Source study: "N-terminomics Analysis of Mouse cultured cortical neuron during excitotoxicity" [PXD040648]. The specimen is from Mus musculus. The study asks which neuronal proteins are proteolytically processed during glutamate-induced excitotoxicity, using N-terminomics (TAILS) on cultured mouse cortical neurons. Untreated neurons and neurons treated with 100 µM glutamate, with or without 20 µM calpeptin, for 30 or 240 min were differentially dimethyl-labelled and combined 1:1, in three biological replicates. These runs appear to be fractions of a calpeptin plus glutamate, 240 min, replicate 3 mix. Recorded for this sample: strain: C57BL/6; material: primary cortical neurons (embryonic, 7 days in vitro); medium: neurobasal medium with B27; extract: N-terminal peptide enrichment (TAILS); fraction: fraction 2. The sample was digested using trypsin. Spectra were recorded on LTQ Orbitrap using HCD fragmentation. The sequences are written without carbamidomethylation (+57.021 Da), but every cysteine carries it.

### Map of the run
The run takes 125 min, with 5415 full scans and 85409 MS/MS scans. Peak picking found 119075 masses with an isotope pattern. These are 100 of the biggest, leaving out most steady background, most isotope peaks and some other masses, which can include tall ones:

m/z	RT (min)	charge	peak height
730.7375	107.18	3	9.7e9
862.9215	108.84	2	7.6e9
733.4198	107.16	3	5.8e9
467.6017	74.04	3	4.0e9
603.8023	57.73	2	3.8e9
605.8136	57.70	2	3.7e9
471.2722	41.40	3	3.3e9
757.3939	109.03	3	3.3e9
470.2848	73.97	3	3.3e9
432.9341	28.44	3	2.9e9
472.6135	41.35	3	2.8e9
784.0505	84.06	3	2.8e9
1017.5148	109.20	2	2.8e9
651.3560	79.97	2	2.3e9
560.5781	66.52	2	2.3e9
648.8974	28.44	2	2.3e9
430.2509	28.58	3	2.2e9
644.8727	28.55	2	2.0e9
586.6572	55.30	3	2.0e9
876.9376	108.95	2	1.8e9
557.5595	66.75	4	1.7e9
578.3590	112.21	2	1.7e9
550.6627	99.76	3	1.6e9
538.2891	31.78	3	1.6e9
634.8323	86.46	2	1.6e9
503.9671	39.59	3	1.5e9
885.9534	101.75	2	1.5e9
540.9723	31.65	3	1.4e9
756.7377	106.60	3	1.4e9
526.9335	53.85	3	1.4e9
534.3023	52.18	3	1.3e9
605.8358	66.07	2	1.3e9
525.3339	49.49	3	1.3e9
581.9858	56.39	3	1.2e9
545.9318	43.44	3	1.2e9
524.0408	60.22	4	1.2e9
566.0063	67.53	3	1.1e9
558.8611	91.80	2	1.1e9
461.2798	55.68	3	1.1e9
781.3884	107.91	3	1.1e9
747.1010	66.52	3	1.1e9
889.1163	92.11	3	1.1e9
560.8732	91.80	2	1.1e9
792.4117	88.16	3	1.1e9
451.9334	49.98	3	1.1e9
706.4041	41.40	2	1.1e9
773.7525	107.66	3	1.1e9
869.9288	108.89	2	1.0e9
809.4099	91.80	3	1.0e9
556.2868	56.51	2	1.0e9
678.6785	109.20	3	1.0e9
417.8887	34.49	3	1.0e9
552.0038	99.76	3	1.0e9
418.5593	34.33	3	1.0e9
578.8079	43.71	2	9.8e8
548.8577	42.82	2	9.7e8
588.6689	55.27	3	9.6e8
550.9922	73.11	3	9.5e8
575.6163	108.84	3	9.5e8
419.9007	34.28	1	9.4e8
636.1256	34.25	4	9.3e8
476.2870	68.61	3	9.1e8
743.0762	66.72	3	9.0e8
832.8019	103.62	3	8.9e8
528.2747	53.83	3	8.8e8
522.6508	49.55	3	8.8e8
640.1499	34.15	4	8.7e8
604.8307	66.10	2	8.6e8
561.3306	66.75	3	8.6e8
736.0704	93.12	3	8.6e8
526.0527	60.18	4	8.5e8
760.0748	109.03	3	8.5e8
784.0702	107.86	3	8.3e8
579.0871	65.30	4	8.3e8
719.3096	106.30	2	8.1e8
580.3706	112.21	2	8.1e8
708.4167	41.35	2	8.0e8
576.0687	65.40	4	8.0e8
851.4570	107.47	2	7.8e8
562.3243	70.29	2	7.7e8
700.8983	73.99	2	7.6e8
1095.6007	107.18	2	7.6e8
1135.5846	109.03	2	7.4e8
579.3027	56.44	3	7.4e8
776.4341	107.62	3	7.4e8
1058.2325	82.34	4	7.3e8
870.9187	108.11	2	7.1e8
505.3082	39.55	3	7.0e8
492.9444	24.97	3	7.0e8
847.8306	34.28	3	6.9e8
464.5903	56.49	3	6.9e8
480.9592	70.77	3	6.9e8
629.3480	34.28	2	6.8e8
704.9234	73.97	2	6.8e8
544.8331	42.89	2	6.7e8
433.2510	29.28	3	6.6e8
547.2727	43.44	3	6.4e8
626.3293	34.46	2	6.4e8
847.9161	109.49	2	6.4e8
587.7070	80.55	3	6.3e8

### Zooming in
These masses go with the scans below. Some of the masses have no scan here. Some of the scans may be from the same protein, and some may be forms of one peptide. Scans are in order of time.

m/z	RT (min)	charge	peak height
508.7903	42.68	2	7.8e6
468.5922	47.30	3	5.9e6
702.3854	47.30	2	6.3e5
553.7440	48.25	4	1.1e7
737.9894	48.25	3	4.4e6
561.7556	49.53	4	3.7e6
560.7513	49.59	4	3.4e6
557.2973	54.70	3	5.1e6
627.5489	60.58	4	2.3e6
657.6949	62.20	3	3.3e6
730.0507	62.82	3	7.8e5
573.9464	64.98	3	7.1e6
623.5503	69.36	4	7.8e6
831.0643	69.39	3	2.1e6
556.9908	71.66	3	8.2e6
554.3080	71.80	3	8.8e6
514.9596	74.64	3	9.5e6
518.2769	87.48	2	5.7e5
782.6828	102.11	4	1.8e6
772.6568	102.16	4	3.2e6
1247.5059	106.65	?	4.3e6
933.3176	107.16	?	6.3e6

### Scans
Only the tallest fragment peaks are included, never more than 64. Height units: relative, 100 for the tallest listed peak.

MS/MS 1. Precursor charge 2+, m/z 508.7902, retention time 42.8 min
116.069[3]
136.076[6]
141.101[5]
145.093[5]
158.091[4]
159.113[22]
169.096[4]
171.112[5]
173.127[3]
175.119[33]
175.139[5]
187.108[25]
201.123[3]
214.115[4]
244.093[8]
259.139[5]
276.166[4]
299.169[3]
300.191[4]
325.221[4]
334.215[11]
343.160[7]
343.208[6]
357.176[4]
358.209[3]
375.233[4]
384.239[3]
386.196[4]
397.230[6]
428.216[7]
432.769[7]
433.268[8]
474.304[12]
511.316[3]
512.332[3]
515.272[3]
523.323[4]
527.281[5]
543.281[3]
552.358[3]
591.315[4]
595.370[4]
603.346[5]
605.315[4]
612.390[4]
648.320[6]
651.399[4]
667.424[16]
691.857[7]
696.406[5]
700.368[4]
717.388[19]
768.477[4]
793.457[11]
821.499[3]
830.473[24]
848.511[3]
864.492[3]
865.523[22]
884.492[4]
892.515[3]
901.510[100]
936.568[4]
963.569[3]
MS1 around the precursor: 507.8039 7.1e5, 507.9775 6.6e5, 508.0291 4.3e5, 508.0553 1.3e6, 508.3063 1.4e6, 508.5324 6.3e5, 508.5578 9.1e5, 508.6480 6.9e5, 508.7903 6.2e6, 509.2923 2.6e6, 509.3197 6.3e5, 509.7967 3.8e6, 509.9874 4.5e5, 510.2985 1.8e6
Assigned peaks:
  116.069 b1
  158.091 y1-NH3
  159.113 a2
  169.096 b2-H2O
  173.127 int. VT-CO
  175.119 y1
  187.108 b2
  201.123 int. VT
  244.093 int. NE
  259.139 y2-NH3
  276.166 y2
  299.169 int. AIN
  300.191 b3
  343.160 int. NEV
  357.176 int. INE
  358.209 y3-NH3
  375.233 y3
  428.216 int. AINE
  474.304 y4
  543.281 b5
  603.346 y5
  700.368 y6-NH3
  717.388 y6
  830.473 y7
  901.510 y8
Best match: [+28.0313]-SAINEVVTR
Chance of being right: 0.90

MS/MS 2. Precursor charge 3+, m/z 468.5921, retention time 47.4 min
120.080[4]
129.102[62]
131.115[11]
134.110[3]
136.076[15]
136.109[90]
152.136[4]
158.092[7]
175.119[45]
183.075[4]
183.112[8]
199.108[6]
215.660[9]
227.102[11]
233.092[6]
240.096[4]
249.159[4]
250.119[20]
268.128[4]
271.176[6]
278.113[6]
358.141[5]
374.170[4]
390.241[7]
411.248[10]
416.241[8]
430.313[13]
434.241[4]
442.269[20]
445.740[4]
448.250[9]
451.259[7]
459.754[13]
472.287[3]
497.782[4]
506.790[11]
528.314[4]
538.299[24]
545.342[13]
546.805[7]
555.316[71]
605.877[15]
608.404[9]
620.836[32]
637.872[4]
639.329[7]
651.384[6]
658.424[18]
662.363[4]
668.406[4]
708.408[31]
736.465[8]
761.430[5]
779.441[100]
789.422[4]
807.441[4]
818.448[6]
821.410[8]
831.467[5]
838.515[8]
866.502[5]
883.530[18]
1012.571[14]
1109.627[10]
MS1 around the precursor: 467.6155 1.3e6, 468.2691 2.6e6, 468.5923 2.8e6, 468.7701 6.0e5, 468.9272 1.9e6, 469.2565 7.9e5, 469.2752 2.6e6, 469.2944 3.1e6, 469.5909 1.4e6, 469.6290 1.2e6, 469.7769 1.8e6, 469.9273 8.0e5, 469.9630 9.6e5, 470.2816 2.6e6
Assigned peaks:
  120.080 immonium F
  136.109 a1
  158.092 y1-NH3
  175.119 y1
  199.108 int. PE-CO
  227.102 int. PE
  358.141 int. MPE
  374.170 int. PEF
  442.269 y7 2+
  448.250 y4
  497.782 y8-H2O 2+
  506.790 y8 2+
  546.805 y9-NH3 2+
  555.316 y9 2+
  608.404 y5
  620.836 y10 2+
  736.465 y6
  866.502 y7-NH3
  883.530 y7
  1012.571 y8
  1109.627 y9
Best match: [+32.0564]-MMPEFQK[+32.0564]SSVR
Chance of being right: 0.90

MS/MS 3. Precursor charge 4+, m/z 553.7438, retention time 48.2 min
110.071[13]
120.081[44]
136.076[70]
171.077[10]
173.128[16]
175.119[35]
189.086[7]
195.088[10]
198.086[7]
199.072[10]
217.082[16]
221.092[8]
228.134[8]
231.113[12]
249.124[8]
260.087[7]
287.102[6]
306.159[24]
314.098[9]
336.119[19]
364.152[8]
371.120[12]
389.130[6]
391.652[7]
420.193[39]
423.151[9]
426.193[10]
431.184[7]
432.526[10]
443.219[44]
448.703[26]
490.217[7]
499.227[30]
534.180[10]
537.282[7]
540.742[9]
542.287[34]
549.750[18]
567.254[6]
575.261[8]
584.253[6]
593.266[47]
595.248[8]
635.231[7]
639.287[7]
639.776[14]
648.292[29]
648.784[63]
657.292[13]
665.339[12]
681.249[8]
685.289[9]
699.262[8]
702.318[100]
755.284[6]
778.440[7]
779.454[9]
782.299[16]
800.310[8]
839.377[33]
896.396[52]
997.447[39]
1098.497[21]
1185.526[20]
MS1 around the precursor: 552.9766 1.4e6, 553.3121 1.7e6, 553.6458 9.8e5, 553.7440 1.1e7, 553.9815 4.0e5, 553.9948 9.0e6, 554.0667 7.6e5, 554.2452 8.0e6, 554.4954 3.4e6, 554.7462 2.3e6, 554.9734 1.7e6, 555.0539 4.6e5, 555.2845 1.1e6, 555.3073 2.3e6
Assigned peaks:
  110.071 immonium H
  120.081 immonium F
  136.076 immonium Y
  171.077 int. ST-H2O
  175.119 y1
  189.086 int. ST
  195.088 int. GH
  199.072 int. SE-H2O
  217.082 int. SE
  221.092 b2
  228.134 int. VQ
  231.113 int. FT-H2O
  249.124 int. FT
  260.087 int. GDS
  306.159 y2
  336.119 b3
  364.152 int. SEF
  389.130 int. GDSE
  420.193 y6 2+
  423.151 b4
  426.193 y3-NH3
  443.219 y3
  448.703 y7 2+
  490.217 y8-H2O 2+
  499.227 y8 2+
  534.180 b5-H2O
  540.742 y9-H2O 2+
  542.287 y4
  549.750 y9 2+
  593.266 y10 2+
  648.292 y11-H2O 2+
  648.784 y11-NH3 2+
  657.292 y11 2+
  681.249 b6-H2O
  685.289 y5-NH3
  699.262 b6
  702.318 y5
  782.299 b7-H2O
  800.310 b7
  839.377 y6
  896.396 y7
  997.447 y8
  1098.497 y9
  1185.526 y10
Best match: YGDSEFTVQSTTGHCVHMR
Chance of being right: 0.99

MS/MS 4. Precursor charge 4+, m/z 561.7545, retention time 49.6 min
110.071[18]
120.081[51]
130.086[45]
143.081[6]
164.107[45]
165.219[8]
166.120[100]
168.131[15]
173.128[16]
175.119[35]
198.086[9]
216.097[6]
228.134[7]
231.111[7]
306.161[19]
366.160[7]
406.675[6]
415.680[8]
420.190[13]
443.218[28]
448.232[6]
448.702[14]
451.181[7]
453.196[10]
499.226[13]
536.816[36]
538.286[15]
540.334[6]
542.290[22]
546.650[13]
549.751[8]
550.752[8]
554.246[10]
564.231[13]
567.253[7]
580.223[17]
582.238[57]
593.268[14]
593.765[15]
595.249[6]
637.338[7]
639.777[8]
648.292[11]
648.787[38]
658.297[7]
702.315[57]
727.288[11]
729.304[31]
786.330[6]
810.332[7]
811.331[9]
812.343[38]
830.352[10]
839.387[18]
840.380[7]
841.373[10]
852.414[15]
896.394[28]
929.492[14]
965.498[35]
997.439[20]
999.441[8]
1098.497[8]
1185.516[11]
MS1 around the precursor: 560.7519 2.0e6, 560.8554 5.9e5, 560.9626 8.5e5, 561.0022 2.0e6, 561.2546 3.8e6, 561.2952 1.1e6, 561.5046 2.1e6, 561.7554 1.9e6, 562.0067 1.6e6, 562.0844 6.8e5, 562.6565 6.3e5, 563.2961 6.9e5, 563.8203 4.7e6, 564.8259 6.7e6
Against scan 3, the neutral mass is about 32.04 Da heavier. Recurring here: scan 3's y7, y7 2+, y8, y8 2+, y9, y9 2+, y10 and y10 2+.
Assigned peaks:
  110.071 immonium H
  120.081 immonium F
  168.131 a1
  175.119 y1
  306.161 y2
  420.190 y6 2+
  443.218 y3
  448.702 y7 2+
  499.226 y8 2+
  542.290 y4
  549.751 y9 2+
  593.268 y10 2+
  593.765 y10 2+ isotope
  648.292 y11-H2O 2+
  648.787 y11-NH3 2+
  702.315 y5
  839.387 y6
  896.394 y7
  997.439 y8
  1098.497 y9
  1185.516 y10
Best match: [+32.0564]-YGDSEFTVQSTTGHCVHMR
Chance of being right: 0.90

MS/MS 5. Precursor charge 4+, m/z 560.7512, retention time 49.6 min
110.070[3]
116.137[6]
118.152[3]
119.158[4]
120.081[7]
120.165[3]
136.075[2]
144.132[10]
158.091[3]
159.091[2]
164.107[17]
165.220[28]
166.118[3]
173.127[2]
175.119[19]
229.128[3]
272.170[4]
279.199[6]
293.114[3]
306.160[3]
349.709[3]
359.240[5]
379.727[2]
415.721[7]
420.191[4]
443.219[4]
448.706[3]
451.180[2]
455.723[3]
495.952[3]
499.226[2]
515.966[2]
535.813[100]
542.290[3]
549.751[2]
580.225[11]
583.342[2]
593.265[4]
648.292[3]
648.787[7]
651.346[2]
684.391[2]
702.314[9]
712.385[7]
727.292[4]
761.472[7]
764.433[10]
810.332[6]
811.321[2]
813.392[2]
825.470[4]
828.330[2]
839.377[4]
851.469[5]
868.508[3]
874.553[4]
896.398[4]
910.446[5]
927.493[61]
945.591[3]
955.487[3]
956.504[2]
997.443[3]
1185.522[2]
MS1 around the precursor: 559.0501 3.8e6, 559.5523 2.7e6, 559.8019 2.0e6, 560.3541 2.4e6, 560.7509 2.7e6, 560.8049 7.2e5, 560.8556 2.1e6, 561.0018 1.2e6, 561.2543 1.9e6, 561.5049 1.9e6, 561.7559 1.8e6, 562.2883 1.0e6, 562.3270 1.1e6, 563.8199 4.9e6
Compared with scan 3, the neutral mass is about 28.03 Da heavier. The peaks in common include that scan's y6 2+, y7, y7 2+, y8, y8 2+, y9 2+, y10 and y10 2+. Shifted by that mass: that scan's b4 to 451.180, b6 to 727.292.
Assigned peaks:
  110.070 immonium H
  120.081 immonium F
  136.075 immonium Y
  158.091 y1-NH3
  164.107 a1
  175.119 y1
  306.160 y2
  420.191 y6 2+
  443.219 y3
  448.706 y7 2+
  451.180 b4
  499.226 y8 2+
  542.290 y4
  549.751 y9 2+
  580.225 b5
  593.265 y10 2+
  648.292 y11-H2O 2+
  648.787 y11-NH3 2+
  702.314 y5
  727.292 b6
  810.332 b7-H2O
  839.377 y6
  896.398 y7
  997.443 y8
  1185.522 y10
Best match: [+28.0313]-YGDSEFTVQSTTGHCVHMR
Chance of being right: 0.90

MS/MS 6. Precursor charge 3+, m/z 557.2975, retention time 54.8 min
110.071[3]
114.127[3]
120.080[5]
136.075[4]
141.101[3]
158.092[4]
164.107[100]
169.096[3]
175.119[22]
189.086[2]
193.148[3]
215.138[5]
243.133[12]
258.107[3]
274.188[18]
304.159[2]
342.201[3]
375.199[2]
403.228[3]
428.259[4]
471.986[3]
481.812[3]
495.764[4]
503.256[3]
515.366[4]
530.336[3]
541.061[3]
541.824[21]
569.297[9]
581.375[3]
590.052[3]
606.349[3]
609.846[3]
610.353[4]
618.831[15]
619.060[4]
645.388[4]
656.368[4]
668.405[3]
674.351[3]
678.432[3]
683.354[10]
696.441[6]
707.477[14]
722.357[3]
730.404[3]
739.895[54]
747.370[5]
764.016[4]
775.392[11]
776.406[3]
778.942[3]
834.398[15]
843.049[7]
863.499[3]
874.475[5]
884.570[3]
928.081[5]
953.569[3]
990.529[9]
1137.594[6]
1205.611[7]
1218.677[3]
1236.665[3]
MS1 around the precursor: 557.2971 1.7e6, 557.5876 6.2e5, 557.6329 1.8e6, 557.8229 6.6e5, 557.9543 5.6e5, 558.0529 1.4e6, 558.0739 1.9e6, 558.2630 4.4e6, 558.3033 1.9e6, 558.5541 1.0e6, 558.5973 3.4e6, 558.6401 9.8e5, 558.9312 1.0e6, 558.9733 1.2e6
Assigned peaks:
  120.080 immonium F
  136.075 immonium Y
  158.092 y1-NH3
  164.107 a1
  175.119 y1
  215.138 int. IE-CO
  243.133 int. IE
  258.107 int. QE
  274.188 y2
  342.201 int. IEV
  403.228 y3
  495.764 y8 2+
  569.297 y9 2+
  618.831 y10 2+
  674.351 y11-H2O 2+
  683.354 y11 2+
  739.895 y12 2+
  747.370 y6
  834.398 y7
  990.529 y8
  1137.594 y9
  1236.665 y10
Best match: [+28.0313]-YIEVFK[+28.0313]SSQEEVR
Chance of being right: 0.90

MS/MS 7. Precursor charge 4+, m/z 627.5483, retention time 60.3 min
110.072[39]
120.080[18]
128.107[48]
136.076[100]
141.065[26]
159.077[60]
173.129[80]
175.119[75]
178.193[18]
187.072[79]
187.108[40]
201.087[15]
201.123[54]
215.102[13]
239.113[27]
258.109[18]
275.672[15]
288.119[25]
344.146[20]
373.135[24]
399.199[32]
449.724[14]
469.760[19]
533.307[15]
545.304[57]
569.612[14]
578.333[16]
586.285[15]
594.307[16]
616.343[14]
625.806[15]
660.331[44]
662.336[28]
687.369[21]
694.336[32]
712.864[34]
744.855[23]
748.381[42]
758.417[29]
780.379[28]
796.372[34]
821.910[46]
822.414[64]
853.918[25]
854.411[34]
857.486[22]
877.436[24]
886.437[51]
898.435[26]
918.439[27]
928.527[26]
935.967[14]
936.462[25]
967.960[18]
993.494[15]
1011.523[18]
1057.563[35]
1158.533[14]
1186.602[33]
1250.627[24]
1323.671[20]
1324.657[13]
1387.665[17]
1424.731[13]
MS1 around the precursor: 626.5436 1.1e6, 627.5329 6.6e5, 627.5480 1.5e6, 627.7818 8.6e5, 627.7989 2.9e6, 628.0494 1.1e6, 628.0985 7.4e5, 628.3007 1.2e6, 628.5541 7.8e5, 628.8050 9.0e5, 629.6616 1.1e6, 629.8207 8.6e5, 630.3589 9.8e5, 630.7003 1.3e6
Assigned peaks: nothing assigned
Best match: not identified

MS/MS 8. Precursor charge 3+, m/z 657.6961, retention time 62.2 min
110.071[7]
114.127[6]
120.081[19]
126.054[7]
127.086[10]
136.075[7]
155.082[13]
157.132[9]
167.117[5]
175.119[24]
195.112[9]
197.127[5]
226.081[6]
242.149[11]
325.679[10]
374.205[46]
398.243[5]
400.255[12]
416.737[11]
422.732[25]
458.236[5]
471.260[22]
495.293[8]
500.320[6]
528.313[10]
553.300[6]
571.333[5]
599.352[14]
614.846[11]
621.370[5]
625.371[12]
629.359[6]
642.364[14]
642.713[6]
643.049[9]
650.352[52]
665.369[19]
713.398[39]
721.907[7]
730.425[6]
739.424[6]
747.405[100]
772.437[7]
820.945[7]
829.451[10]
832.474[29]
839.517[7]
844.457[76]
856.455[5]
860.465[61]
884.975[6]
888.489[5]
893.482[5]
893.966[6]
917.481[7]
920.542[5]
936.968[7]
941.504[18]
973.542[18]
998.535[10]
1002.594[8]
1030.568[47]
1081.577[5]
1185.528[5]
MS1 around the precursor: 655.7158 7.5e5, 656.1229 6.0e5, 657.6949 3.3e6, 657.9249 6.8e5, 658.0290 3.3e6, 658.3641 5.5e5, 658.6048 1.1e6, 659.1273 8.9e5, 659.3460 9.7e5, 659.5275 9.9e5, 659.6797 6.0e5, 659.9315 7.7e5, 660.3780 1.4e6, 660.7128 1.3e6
Assigned peaks:
  120.081 immonium F
  127.086 int. GP-CO
  155.082 int. GP
  167.117 int. PP-CO
  195.112 int. PP
  325.679 y6 2+
  374.205 y7 2+
  398.243 int. PSGK[+28.0313]
  400.255 b4
  422.732 y8 2+
  471.260 y9 2+
  495.293 int. PPSGK[+28.0313]
  500.320 a5
  528.313 b5
  553.300 y5
  599.352 b6
  642.364 int. PPSGK[+28.0313]F
  650.352 y6
  713.398 b8
  747.405 y7
  832.474 a9
  844.457 y8
  860.465 b9
  941.504 y9
  973.542 b10
  998.535 y10
  1030.568 b11
Best match: AATK[+28.0313]QAGGFLGPPPPSGK[+28.0313]FS
Chance of being right: 0.85

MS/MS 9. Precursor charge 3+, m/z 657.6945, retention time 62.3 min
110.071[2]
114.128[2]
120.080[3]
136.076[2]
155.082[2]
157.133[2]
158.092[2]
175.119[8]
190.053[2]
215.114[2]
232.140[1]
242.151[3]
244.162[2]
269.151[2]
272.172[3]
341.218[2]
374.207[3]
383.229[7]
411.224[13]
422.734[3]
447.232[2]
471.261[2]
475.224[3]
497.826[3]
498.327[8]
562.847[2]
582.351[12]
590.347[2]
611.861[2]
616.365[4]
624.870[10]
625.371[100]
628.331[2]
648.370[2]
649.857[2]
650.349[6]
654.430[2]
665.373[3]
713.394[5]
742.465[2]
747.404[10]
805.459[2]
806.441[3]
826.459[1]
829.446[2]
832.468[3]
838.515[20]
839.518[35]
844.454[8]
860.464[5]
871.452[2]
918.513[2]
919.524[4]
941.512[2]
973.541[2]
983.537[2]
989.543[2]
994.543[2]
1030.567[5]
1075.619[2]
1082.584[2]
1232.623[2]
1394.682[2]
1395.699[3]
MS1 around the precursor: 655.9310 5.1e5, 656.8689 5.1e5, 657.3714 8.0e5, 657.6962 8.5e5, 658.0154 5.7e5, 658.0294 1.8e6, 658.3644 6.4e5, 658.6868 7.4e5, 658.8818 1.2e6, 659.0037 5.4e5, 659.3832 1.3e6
Assigned peaks:
  120.080 immonium F
  374.207 y7 2+
  383.229 b4-NH3
  422.734 y8 2+
  471.261 y9 2+
  650.349 y6
  713.394 b8
  747.404 y7
  826.459 y8-H2O
  832.468 a9
  844.454 y8
  860.464 b9
  941.512 y9
  973.541 b10
  1030.567 b11
Best match: AATK[+28.0313]QAGGFLGPPPPSGK[+28.0313]FS
Chance of being right: 0.35

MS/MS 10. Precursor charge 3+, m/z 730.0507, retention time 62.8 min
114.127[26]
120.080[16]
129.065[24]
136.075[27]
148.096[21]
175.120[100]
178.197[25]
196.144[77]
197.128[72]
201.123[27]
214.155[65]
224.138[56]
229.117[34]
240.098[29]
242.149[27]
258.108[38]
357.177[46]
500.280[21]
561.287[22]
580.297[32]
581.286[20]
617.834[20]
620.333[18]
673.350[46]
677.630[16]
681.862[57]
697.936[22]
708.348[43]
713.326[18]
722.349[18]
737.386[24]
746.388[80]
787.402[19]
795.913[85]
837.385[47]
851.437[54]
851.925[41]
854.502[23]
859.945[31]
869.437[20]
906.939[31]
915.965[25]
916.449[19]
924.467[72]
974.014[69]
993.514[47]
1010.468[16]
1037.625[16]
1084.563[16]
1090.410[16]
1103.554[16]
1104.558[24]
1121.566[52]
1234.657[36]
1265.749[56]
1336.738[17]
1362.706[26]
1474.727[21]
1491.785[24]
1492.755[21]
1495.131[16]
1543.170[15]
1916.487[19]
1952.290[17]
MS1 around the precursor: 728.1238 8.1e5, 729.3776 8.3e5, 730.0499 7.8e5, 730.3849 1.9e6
Assigned peaks:
  136.075 immonium Y
  175.120 y1
  201.123 int. VE-CO
  214.155 a2
  224.138 b2-H2O
  229.117 int. VE
  240.098 int. EQ-H2O
  242.149 b2
  258.108 int. EQ
  357.177 int. VEQ
  561.287 y8 2+
  581.286 b5-NH3
  617.834 y9 2+
  673.350 y10-NH3 2+
  681.862 y10 2+
  708.348 y5
  737.386 y11-H2O 2+
  746.388 y11 2+
  787.402 y12-NH3 2+
  795.913 y12 2+
  837.385 y6
  851.437 y13-NH3 2+
  859.945 y13 2+
  915.965 y14-NH3 2+
  924.467 y14 2+
  974.014 y15 2+
  993.514 y7
  1103.554 y8-H2O
  1104.558 y8-NH3
  1121.566 y8
  1234.657 y9
  1362.706 y10
  1474.727 y11-NH3
  1491.785 y11
Best match: QLVEQVEQIQK[+28.0313]EQNYQR
Chance of being right: 0.90

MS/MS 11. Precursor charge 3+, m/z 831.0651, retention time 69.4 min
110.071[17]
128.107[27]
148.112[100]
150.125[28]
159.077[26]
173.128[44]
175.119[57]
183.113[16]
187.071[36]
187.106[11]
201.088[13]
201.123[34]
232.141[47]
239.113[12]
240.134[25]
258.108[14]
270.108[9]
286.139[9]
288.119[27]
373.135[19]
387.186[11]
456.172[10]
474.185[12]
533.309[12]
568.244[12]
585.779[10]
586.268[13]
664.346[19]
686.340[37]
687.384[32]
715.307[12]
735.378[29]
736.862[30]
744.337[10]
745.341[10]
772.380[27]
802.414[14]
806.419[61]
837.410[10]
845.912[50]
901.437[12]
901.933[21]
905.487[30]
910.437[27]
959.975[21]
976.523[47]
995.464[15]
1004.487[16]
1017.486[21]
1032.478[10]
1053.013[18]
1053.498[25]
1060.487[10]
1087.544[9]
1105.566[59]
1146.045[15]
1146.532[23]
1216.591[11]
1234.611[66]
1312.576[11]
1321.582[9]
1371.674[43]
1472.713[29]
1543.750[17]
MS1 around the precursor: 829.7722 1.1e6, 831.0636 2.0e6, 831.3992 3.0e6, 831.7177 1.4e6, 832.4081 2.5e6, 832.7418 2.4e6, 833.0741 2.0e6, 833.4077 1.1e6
Assigned peaks:
  110.071 immonium H
  159.077 int. TG
  173.128 a2
  175.119 y1
  183.113 b2-H2O
  187.071 int. GE
  201.088 int. EA
  201.123 b2
  239.113 int. TH
  240.134 b3-H2O
  258.108 int. GEA
  270.108 int. TGE-H2O
  286.139 int. ADV
  288.119 int. TGE
  373.135 int. GEAD
  387.186 b4
  533.309 y4
  664.346 y5
  686.340 y12 2+
  735.378 y6
  736.862 y13 2+
  772.380 y14 2+
  806.419 y7
  837.410 y15-NH3 2+
  845.912 y15 2+
  901.437 y16-H2O 2+
  901.933 y16-NH3 2+
  905.487 y8
  910.437 y16 2+
  959.975 y17 2+
  976.523 y9
  1017.486 y18 2+
  1053.013 y19 2+
  1087.544 y10-H2O
  1105.566 y10
  1146.045 y21 2+
  1216.591 y11-H2O
  1234.611 y11
  1371.674 y12
  1472.713 y13
  1543.750 y14
Best match: VTGEADVEFATHEEAVAAMSK[+28.0313]DR
Chance of being right: 0.85

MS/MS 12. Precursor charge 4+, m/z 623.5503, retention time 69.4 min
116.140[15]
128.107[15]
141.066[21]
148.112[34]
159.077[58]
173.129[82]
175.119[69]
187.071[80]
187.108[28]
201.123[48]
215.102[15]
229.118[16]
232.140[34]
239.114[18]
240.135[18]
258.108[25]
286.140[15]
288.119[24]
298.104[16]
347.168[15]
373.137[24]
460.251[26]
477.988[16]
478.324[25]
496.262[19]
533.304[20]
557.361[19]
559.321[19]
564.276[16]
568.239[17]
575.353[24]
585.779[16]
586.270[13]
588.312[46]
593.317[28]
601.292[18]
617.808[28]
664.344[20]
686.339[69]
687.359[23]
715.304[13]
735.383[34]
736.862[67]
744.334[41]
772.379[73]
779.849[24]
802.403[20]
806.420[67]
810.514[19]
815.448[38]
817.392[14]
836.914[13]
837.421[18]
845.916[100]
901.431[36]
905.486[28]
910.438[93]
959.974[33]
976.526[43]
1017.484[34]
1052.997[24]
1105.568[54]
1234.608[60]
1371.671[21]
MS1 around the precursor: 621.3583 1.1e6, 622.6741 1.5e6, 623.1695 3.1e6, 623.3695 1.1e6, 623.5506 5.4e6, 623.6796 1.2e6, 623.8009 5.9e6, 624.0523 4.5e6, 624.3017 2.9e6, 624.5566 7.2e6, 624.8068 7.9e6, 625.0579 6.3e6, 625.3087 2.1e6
The same neutral mass as scan 11, in a different charge state and at about the same time. The peaks in common include scan 11's y12 2+, y13 2+, y14 2+, y15 2+, y16 2+, y17 2+, y18 2+ and y19 2+.
Assigned peaks:
  141.066 int. TG-H2O
  159.077 int. TG
  173.129 a2
  175.119 y1
  187.071 int. GE
  187.108 int. DV-CO
  201.123 b2
  215.102 int. DV
  229.118 int. VE
  239.114 int. TH
  240.135 b3-H2O
  258.108 int. GEA
  286.140 int. ADV
  288.119 int. TGE
  373.137 int. GEAD
  533.304 y4
  564.276 y15 3+
  617.808 y11 2+
  664.344 y5
  686.339 y12 2+
  735.383 y6
  736.862 y13 2+
  772.379 y14 2+
  806.420 y7
  836.914 y15-H2O 2+
  837.421 y15-H2O 2+ isotope
  845.916 y15 2+
  901.431 y16-H2O 2+
  905.486 y8
  910.438 y16 2+
  959.974 y17 2+
  976.526 y9
  1017.484 y18 2+
  1052.997 y19 2+
  1105.568 y10
  1234.608 y11
  1371.671 y12
Best match: VTGEADVEFATHEEAVAAMSK[+28.0313]DR
Chance of being right: 0.85

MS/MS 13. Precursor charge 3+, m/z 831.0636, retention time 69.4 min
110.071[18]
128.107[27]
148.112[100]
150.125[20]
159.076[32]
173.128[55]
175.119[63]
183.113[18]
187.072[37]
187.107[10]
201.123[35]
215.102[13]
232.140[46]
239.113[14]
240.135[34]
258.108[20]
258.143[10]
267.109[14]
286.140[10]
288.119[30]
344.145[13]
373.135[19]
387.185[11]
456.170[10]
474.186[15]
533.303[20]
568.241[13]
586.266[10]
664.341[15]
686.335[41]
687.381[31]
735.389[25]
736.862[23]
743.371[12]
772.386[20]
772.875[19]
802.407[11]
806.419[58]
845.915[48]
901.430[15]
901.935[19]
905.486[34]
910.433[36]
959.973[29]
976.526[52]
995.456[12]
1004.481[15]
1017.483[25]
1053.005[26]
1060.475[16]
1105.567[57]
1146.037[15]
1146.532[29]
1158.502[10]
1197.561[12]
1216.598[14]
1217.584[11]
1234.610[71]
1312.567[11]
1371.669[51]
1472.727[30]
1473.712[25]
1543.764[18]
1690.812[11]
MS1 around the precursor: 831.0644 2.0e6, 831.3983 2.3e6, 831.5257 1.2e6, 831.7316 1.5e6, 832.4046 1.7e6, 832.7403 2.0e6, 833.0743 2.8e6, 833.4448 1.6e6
The same neutral mass as scan 12, in a different charge state and at about the same time. Shared peaks include scan 12's y12 2+, y13 2+, y14 2+, y15 2+, y16 2+, y17 2+, y18 2+ and y19 2+.
Assigned peaks:
  110.071 immonium H
  159.076 int. TG
  173.128 a2
  175.119 y1
  183.113 b2-H2O
  187.072 int. GE
  187.107 int. DV-CO
  201.123 b2
  215.102 int. DV
  239.113 int. TH
  240.135 b3-H2O
  258.108 int. GEA
  258.143 b3
  267.109 int. HE
  286.140 int. ADV
  288.119 int. TGE
  344.145 int. DVE
  373.135 int. GEAD
  387.185 b4
  533.303 y4
  664.341 y5
  686.335 y12 2+
  735.389 y6
  736.862 y13 2+
  772.386 y14 2+
  806.419 y7
  845.915 y15 2+
  901.430 y16-H2O 2+
  901.935 y16-NH3 2+
  905.486 y8
  910.433 y16 2+
  959.973 y17 2+
  976.526 y9
  1017.483 y18 2+
  1053.005 y19 2+
  1105.567 y10
  1146.037 y21 2+
  1146.532 y21 2+ isotope
  1216.598 y11-H2O
  1217.584 y11-NH3
  1234.610 y11
  1371.669 y12
  1472.727 y13
  1543.764 y14
  1690.812 y15
Best match: VTGEADVEFATHEEAVAAMSK[+28.0313]DR
Chance of being right: 0.85

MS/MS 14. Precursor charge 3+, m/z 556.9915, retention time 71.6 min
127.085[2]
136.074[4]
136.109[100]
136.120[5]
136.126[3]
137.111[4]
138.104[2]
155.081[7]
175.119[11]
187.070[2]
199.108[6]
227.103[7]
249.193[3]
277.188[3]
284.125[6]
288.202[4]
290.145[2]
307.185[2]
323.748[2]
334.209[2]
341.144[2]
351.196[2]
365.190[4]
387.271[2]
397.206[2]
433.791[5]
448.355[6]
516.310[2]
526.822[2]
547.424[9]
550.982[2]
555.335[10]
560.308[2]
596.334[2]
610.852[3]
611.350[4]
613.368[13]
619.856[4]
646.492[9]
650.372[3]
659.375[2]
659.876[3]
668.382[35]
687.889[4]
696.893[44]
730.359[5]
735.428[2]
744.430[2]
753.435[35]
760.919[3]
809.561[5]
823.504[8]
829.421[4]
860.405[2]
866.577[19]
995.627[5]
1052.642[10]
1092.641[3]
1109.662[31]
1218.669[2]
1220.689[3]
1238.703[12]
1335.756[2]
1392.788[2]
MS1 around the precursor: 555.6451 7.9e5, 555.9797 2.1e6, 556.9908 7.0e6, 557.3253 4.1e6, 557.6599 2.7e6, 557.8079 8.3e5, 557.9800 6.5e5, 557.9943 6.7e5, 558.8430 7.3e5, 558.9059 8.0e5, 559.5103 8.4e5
Assigned peaks:
  127.085 int. GP-CO
  136.074 immonium Y
  136.109 a1
  137.111 a1 isotope
  155.081 int. GP
  175.119 y1
  187.070 int. EG
  199.108 int. PE-CO
  227.103 int. PE
  249.193 a2
  277.188 b2
  284.125 int. GPE
  288.202 y2
  323.748 y5 2+
  334.209 b3
  341.144 int. GPEG
  397.206 int. LGPE
  433.791 y7 2+
  448.355 y3
  526.822 y9 2+
  547.424 y4
  550.982 precursor-H2O 3+
  555.335 y10 2+
  560.308 b5
  610.852 y11-H2O 2+
  611.350 y11-NH3 2+
  619.856 y11 2+
  646.492 y5
  659.375 y12-H2O 2+
  659.876 y12-NH3 2+
  668.382 y12 2+
  687.889 y13-H2O 2+
  696.893 y13 2+
  744.430 y14-H2O 2+
  753.435 y14 2+
  809.561 y6
  860.405 b9
  866.577 y7
  995.627 y8
  1052.642 y9
  1092.641 y10-NH3
  1109.662 y10
  1220.689 y11-H2O
  1238.703 y11
  1335.756 y12
  1392.788 y13
Best match: [+32.0564]-MLGPEGGEGYVVK[+32.0564]LR
Chance of being right: 0.90

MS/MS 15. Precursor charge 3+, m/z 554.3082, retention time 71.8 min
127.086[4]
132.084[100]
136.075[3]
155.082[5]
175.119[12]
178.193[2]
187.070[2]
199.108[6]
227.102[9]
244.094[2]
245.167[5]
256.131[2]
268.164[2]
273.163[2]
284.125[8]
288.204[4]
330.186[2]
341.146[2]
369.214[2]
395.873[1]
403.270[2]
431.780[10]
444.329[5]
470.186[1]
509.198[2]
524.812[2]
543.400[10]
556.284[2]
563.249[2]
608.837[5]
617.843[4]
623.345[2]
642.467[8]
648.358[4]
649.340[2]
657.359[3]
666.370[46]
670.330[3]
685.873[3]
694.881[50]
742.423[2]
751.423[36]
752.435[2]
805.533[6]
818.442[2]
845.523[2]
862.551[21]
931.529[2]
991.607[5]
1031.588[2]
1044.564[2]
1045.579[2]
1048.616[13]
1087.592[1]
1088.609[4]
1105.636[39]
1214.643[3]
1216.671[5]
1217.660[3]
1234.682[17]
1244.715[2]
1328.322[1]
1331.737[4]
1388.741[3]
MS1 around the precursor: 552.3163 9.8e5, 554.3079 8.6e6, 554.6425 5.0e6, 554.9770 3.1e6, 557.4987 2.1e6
Assigned peaks:
  127.086 int. GP-CO
  132.084 a1
  136.075 immonium Y
  155.082 int. GP
  175.119 y1
  187.070 int. EG
  199.108 int. PE-CO
  227.102 int. PE
  244.094 int. EGG
  245.167 a2
  268.164 int. LGP
  273.163 b2
  284.125 int. GPE
  288.204 y2
  330.186 b3
  341.146 int. GPEG
  403.270 y6 2+
  431.780 y7 2+
  444.329 y3
  470.186 int. PEGGE
  524.812 y9 2+
  543.400 y4
  556.284 b5
  608.837 y11-H2O 2+
  617.843 y11 2+
  642.467 y5
  657.359 y12-H2O 2+
  666.370 y12 2+
  670.330 b7
  685.873 y13-H2O 2+
  694.881 y13 2+
  742.423 y14-H2O 2+
  751.423 y14 2+
  805.533 y6
  845.523 y7-NH3
  862.551 y7
  1031.588 y9-NH3
  1048.616 y9
  1088.609 y10-NH3
  1105.636 y10
  1216.671 y11-H2O
  1217.660 y11-NH3
  1234.682 y11
  1331.737 y12
Best match: [+28.0313]-MLGPEGGEGYVVK[+28.0313]LR
Chance of being right: 0.90

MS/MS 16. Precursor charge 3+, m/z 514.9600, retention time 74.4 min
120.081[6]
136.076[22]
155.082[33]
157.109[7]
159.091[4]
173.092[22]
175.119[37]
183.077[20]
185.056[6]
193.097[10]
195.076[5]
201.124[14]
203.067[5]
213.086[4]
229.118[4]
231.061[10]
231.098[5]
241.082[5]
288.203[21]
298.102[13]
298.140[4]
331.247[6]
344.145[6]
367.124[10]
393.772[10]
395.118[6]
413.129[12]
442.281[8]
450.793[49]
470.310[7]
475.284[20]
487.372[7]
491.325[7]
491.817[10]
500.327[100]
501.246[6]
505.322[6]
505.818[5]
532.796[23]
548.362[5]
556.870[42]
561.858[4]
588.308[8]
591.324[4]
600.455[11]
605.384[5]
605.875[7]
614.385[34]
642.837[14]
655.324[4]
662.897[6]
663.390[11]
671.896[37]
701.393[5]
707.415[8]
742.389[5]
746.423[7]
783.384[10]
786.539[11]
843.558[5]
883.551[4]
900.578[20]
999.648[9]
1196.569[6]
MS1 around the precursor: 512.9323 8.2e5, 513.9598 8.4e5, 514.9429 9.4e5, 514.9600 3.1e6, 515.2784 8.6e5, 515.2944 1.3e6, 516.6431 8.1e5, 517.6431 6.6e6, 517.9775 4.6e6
Assigned peaks:
  157.109 y1-H2O
  159.091 immonium W
  173.092 a2
  175.119 y1
  183.077 b2-H2O
  201.124 int. DI-CO
  203.067 int. DD-CO
  229.118 int. DI
  231.061 int. DD
  298.102 b3-H2O
  331.247 y2
  344.145 int. DDI
  393.772 y5 2+
  413.129 b4-H2O
  442.281 y6-NH3 2+
  450.793 y6 2+
  487.372 y3
  491.817 y7-NH3 2+
  500.327 y7 2+
  548.362 y8-NH3 2+
  556.870 y8 2+
  600.455 y4
  605.875 y9-NH3 2+
  614.385 y9 2+
  662.897 y10-H2O 2+
  671.896 y10 2+
  707.415 y11 2+
  786.539 y5
  883.551 y6-NH3
  900.578 y6
  999.648 y7
Best match: EADDIVNWLK[+28.0313]K[+28.0313]R
Chance of being right: 0.90

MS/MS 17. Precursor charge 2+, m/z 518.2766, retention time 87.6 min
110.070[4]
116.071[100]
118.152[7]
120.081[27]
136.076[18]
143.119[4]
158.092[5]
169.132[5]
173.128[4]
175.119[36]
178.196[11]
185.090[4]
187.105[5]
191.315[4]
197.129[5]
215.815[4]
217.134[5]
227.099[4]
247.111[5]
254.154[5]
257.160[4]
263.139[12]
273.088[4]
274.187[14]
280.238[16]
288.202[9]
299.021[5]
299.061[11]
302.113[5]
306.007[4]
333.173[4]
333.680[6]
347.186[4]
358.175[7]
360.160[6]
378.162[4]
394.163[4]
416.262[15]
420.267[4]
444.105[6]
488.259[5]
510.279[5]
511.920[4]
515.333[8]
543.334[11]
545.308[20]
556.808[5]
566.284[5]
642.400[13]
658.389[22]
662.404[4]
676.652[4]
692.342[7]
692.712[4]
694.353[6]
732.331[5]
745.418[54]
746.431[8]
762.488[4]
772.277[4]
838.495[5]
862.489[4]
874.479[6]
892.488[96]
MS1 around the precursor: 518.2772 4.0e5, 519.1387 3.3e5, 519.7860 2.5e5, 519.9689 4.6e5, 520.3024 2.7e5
Assigned peaks:
  116.071 a1
  120.081 immonium F
  158.092 y1-NH3
  175.119 y1
  263.139 a2
  288.202 y2
  360.160 b3-H2O
  378.162 b3
  416.262 y3
  545.308 y4
  658.389 y5
  745.418 y6
  874.479 y7-H2O
  892.488 y7
Best match: [+28.0313]-DFSLEQLR
Chance of being right: 0.90

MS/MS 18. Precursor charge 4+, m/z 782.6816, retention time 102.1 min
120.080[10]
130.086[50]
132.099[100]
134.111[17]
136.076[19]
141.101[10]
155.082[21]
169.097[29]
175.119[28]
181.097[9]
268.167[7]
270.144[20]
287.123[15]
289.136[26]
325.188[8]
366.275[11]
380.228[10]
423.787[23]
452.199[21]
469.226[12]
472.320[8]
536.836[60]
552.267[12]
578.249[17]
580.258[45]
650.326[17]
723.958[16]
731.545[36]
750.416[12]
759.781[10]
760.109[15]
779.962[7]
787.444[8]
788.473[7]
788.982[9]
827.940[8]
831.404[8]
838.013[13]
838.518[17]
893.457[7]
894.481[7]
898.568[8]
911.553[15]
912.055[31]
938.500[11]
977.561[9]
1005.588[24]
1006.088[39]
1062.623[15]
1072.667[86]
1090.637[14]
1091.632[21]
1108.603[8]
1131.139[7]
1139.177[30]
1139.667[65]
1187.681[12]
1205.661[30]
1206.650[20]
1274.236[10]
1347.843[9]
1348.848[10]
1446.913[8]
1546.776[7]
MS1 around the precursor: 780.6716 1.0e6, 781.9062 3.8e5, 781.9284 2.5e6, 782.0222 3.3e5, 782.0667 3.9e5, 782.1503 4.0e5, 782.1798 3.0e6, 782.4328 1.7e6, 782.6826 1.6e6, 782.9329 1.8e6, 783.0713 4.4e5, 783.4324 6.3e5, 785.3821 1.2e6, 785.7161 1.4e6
Assigned peaks:
  120.080 immonium F
  134.111 a1
  136.076 immonium Y
  175.119 y1
  268.167 int. PGL
  270.144 int. PAT
  325.188 int. PGLG
  366.275 y6 2+
  423.787 y7 2+
  472.320 y4
  536.836 y9 2+
  723.958 y12 2+
  731.545 y6
  759.781 y20 3+
  760.109 y20 3+ isotope
  779.962 y13-NH3 2+
  788.473 y13 2+
  788.982 y13 2+ isotope
  838.013 y14 2+
  838.518 y14 2+ isotope
  911.553 y15 2+
  912.055 y15 2+ isotope
  1005.588 y17 2+
  1006.088 y17 2+ isotope
  1072.667 y9
  1090.637 y19 2+
  1139.177 y20 2+
  1187.681 y10
  1347.843 y11
  1348.848 y11 isotope
  1446.913 y12
Best match: [+32.0564]-EEYQPATPGLGMFVEVK[+32.0564]DPEDK[+32.0564]VILAR
Chance of being right: 0.90

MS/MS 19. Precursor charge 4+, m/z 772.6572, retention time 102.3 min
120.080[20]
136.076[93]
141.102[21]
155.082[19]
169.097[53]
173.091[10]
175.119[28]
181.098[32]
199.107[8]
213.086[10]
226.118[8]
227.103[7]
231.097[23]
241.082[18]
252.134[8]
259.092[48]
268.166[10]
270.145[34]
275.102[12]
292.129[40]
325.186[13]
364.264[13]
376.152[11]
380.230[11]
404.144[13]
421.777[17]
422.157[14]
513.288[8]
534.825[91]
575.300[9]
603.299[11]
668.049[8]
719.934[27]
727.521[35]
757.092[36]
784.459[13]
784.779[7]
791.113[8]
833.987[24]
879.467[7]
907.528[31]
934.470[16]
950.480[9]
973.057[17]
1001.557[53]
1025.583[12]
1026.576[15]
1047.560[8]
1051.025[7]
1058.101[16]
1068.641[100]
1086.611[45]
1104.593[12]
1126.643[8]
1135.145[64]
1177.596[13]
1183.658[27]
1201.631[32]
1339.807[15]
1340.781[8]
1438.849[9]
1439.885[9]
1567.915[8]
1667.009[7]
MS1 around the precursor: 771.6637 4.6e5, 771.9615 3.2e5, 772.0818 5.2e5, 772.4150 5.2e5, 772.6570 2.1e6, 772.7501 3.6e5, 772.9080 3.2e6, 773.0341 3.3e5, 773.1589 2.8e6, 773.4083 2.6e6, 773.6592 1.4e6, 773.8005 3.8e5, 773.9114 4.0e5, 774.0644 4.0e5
Assigned peaks:
  120.080 immonium F
  136.076 immonium Y
  141.102 int. PA-CO
  155.082 int. PG
  169.097 int. PA
  173.091 int. AT
  175.119 y1
  181.098 int. TP-H2O
  199.107 int. TP
  213.086 int. DP
  226.118 int. QP
  227.103 int. PE
  231.097 a2
  241.082 b2-H2O
  252.134 int. PAT-H2O
  259.092 b2
  268.166 int. PGL
  270.145 int. PAT
  292.129 int. YQ
  325.186 int. PGLG
  364.264 y6 2+
  404.144 b3-H2O
  421.777 y7 2+
  422.157 b3
  534.825 y9 2+
  603.299 int. PGLGMF
  668.049 y17 3+
  719.934 y12 2+
  727.521 y6
  757.092 y20 3+
  784.459 y13 2+
  833.987 y14 2+
  907.528 y15 2+
  973.057 y16 2+
  1001.557 y17 2+
  1058.101 y18 2+
  1068.641 y9
  1086.611 y19 2+
  1135.145 y20 2+
  1183.658 y10
  1339.807 y11
  1567.915 y13
Best match: EEYQPATPGLGMFVEVK[+28.0313]DPEDK[+28.0313]VILAR
Chance of being right: 0.90

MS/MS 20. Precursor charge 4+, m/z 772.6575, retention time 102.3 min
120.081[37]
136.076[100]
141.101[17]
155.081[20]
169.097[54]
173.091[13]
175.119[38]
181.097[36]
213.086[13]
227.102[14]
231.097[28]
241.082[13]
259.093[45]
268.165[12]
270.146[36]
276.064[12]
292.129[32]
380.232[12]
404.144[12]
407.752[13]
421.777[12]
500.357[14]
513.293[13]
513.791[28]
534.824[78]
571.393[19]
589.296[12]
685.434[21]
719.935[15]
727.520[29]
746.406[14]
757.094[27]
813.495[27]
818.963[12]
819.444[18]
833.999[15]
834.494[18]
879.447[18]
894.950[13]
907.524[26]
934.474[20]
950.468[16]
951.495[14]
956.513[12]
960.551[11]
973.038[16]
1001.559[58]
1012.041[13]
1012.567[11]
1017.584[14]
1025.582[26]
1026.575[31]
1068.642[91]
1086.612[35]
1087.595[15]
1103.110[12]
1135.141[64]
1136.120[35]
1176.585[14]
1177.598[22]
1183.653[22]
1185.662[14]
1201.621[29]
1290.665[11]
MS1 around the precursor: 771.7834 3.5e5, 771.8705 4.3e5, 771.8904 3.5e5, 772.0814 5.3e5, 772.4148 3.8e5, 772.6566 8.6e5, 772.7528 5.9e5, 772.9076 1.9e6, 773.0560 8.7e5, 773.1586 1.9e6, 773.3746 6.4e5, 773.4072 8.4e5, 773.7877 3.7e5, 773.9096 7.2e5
The same precursor as scan 19 and at about the same time. Recurring here: that scan's y12 2+, y14 2+, y15 2+, y16 2+, y17 2+, y19 2+, y20 2+ and y20 3+.
Assigned peaks:
  120.081 immonium F
  136.076 immonium Y
  141.101 int. PA-CO
  155.081 int. PG
  169.097 int. PA
  173.091 int. AT
  175.119 y1
  213.086 int. DP
  227.102 int. PE
  231.097 a2
  241.082 b2-H2O
  259.093 b2
  268.165 int. PGL
  270.146 int. PAT
  292.129 int. YQ
  404.144 b3-H2O
  421.777 y7 2+
  534.824 y9 2+
  571.393 y5
  719.935 y12 2+
  727.520 y6
  757.094 y20 3+
  833.999 y14 2+
  834.494 y14 2+ isotope
  907.524 y15 2+
  973.038 y16 2+
  1001.559 y17 2+
  1068.642 y9
  1086.612 y19 2+
  1135.141 y20 2+
  1185.662 y21 2+
Best match: EEYQPATPGLGMFVEVK[+28.0313]DPEDK[+28.0313]VILAR
Chance of being right: 0.85

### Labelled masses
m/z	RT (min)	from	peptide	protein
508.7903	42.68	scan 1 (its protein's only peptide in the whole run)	[+28.0313]-SAINEVVTR	Rpl31 (rests on one peptide)
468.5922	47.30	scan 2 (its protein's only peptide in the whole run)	[+32.0564]-MMPEFQK[+32.0564]SSVR	Nt5c3a (rests on one peptide)
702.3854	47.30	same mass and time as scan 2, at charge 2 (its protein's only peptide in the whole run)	[+32.0564]-MMPEFQK[+32.0564]SSVR	Nt5c3a (rests on one peptide)
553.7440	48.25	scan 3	YGDSEFTVQSTTGHCVHMR	Hnrnpf
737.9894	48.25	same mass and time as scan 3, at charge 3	YGDSEFTVQSTTGHCVHMR	Hnrnpf
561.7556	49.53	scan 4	[+32.0564]-YGDSEFTVQSTTGHCVHMR	Hnrnpf
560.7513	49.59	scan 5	[+28.0313]-YGDSEFTVQSTTGHCVHMR	Hnrnpf
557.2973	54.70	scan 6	[+28.0313]-YIEVFK[+28.0313]SSQEEVR	Hnrnpf
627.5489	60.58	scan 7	no label	-
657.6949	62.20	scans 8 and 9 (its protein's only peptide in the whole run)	AATK[+28.0313]QAGGFLGPPPPSGK[+28.0313]FS	Tmco1 (rests on one peptide)
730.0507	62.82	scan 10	QLVEQVEQIQK[+28.0313]EQNYQR	Tmed9
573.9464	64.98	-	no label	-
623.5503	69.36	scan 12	VTGEADVEFATHEEAVAAMSK[+28.0313]DR	Hnrnpf
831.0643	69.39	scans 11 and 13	VTGEADVEFATHEEAVAAMSK[+28.0313]DR	Hnrnpf
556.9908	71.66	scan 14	[+32.0564]-MLGPEGGEGYVVK[+32.0564]LR	Hnrnpf
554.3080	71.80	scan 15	[+28.0313]-MLGPEGGEGYVVK[+28.0313]LR	Hnrnpf
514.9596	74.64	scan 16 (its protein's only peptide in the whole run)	EADDIVNWLK[+28.0313]K[+28.0313]R	P4hb (rests on one peptide)
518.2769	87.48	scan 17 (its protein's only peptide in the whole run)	[+28.0313]-DFSLEQLR	Pgrmc2 (rests on one peptide)
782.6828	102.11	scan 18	[+32.0564]-EEYQPATPGLGMFVEVK[+32.0564]DPEDK[+32.0564]VILAR	Tmed9
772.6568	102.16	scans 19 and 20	EEYQPATPGLGMFVEVK[+28.0313]DPEDK[+28.0313]VILAR	Tmed9
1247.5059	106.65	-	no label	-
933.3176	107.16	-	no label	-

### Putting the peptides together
- Scans 3, 4, 5, 6, 11, 12, 13, 14 and 15: 4 peptides of Heterogeneous nuclear ribonucleoprotein F (Hnrnpf, Q9Z2X1). These scans cover residues 2-16, 180-192, 276-294 and 327-349 of its 415 residues.
- Scans 10, 18, 19 and 20: 2 peptides of Transmembrane emp24 domain-containing protein 9 (Tmed9, Q99KF1). These scans cover residues 74-100 and 170-186 of its 235 residues.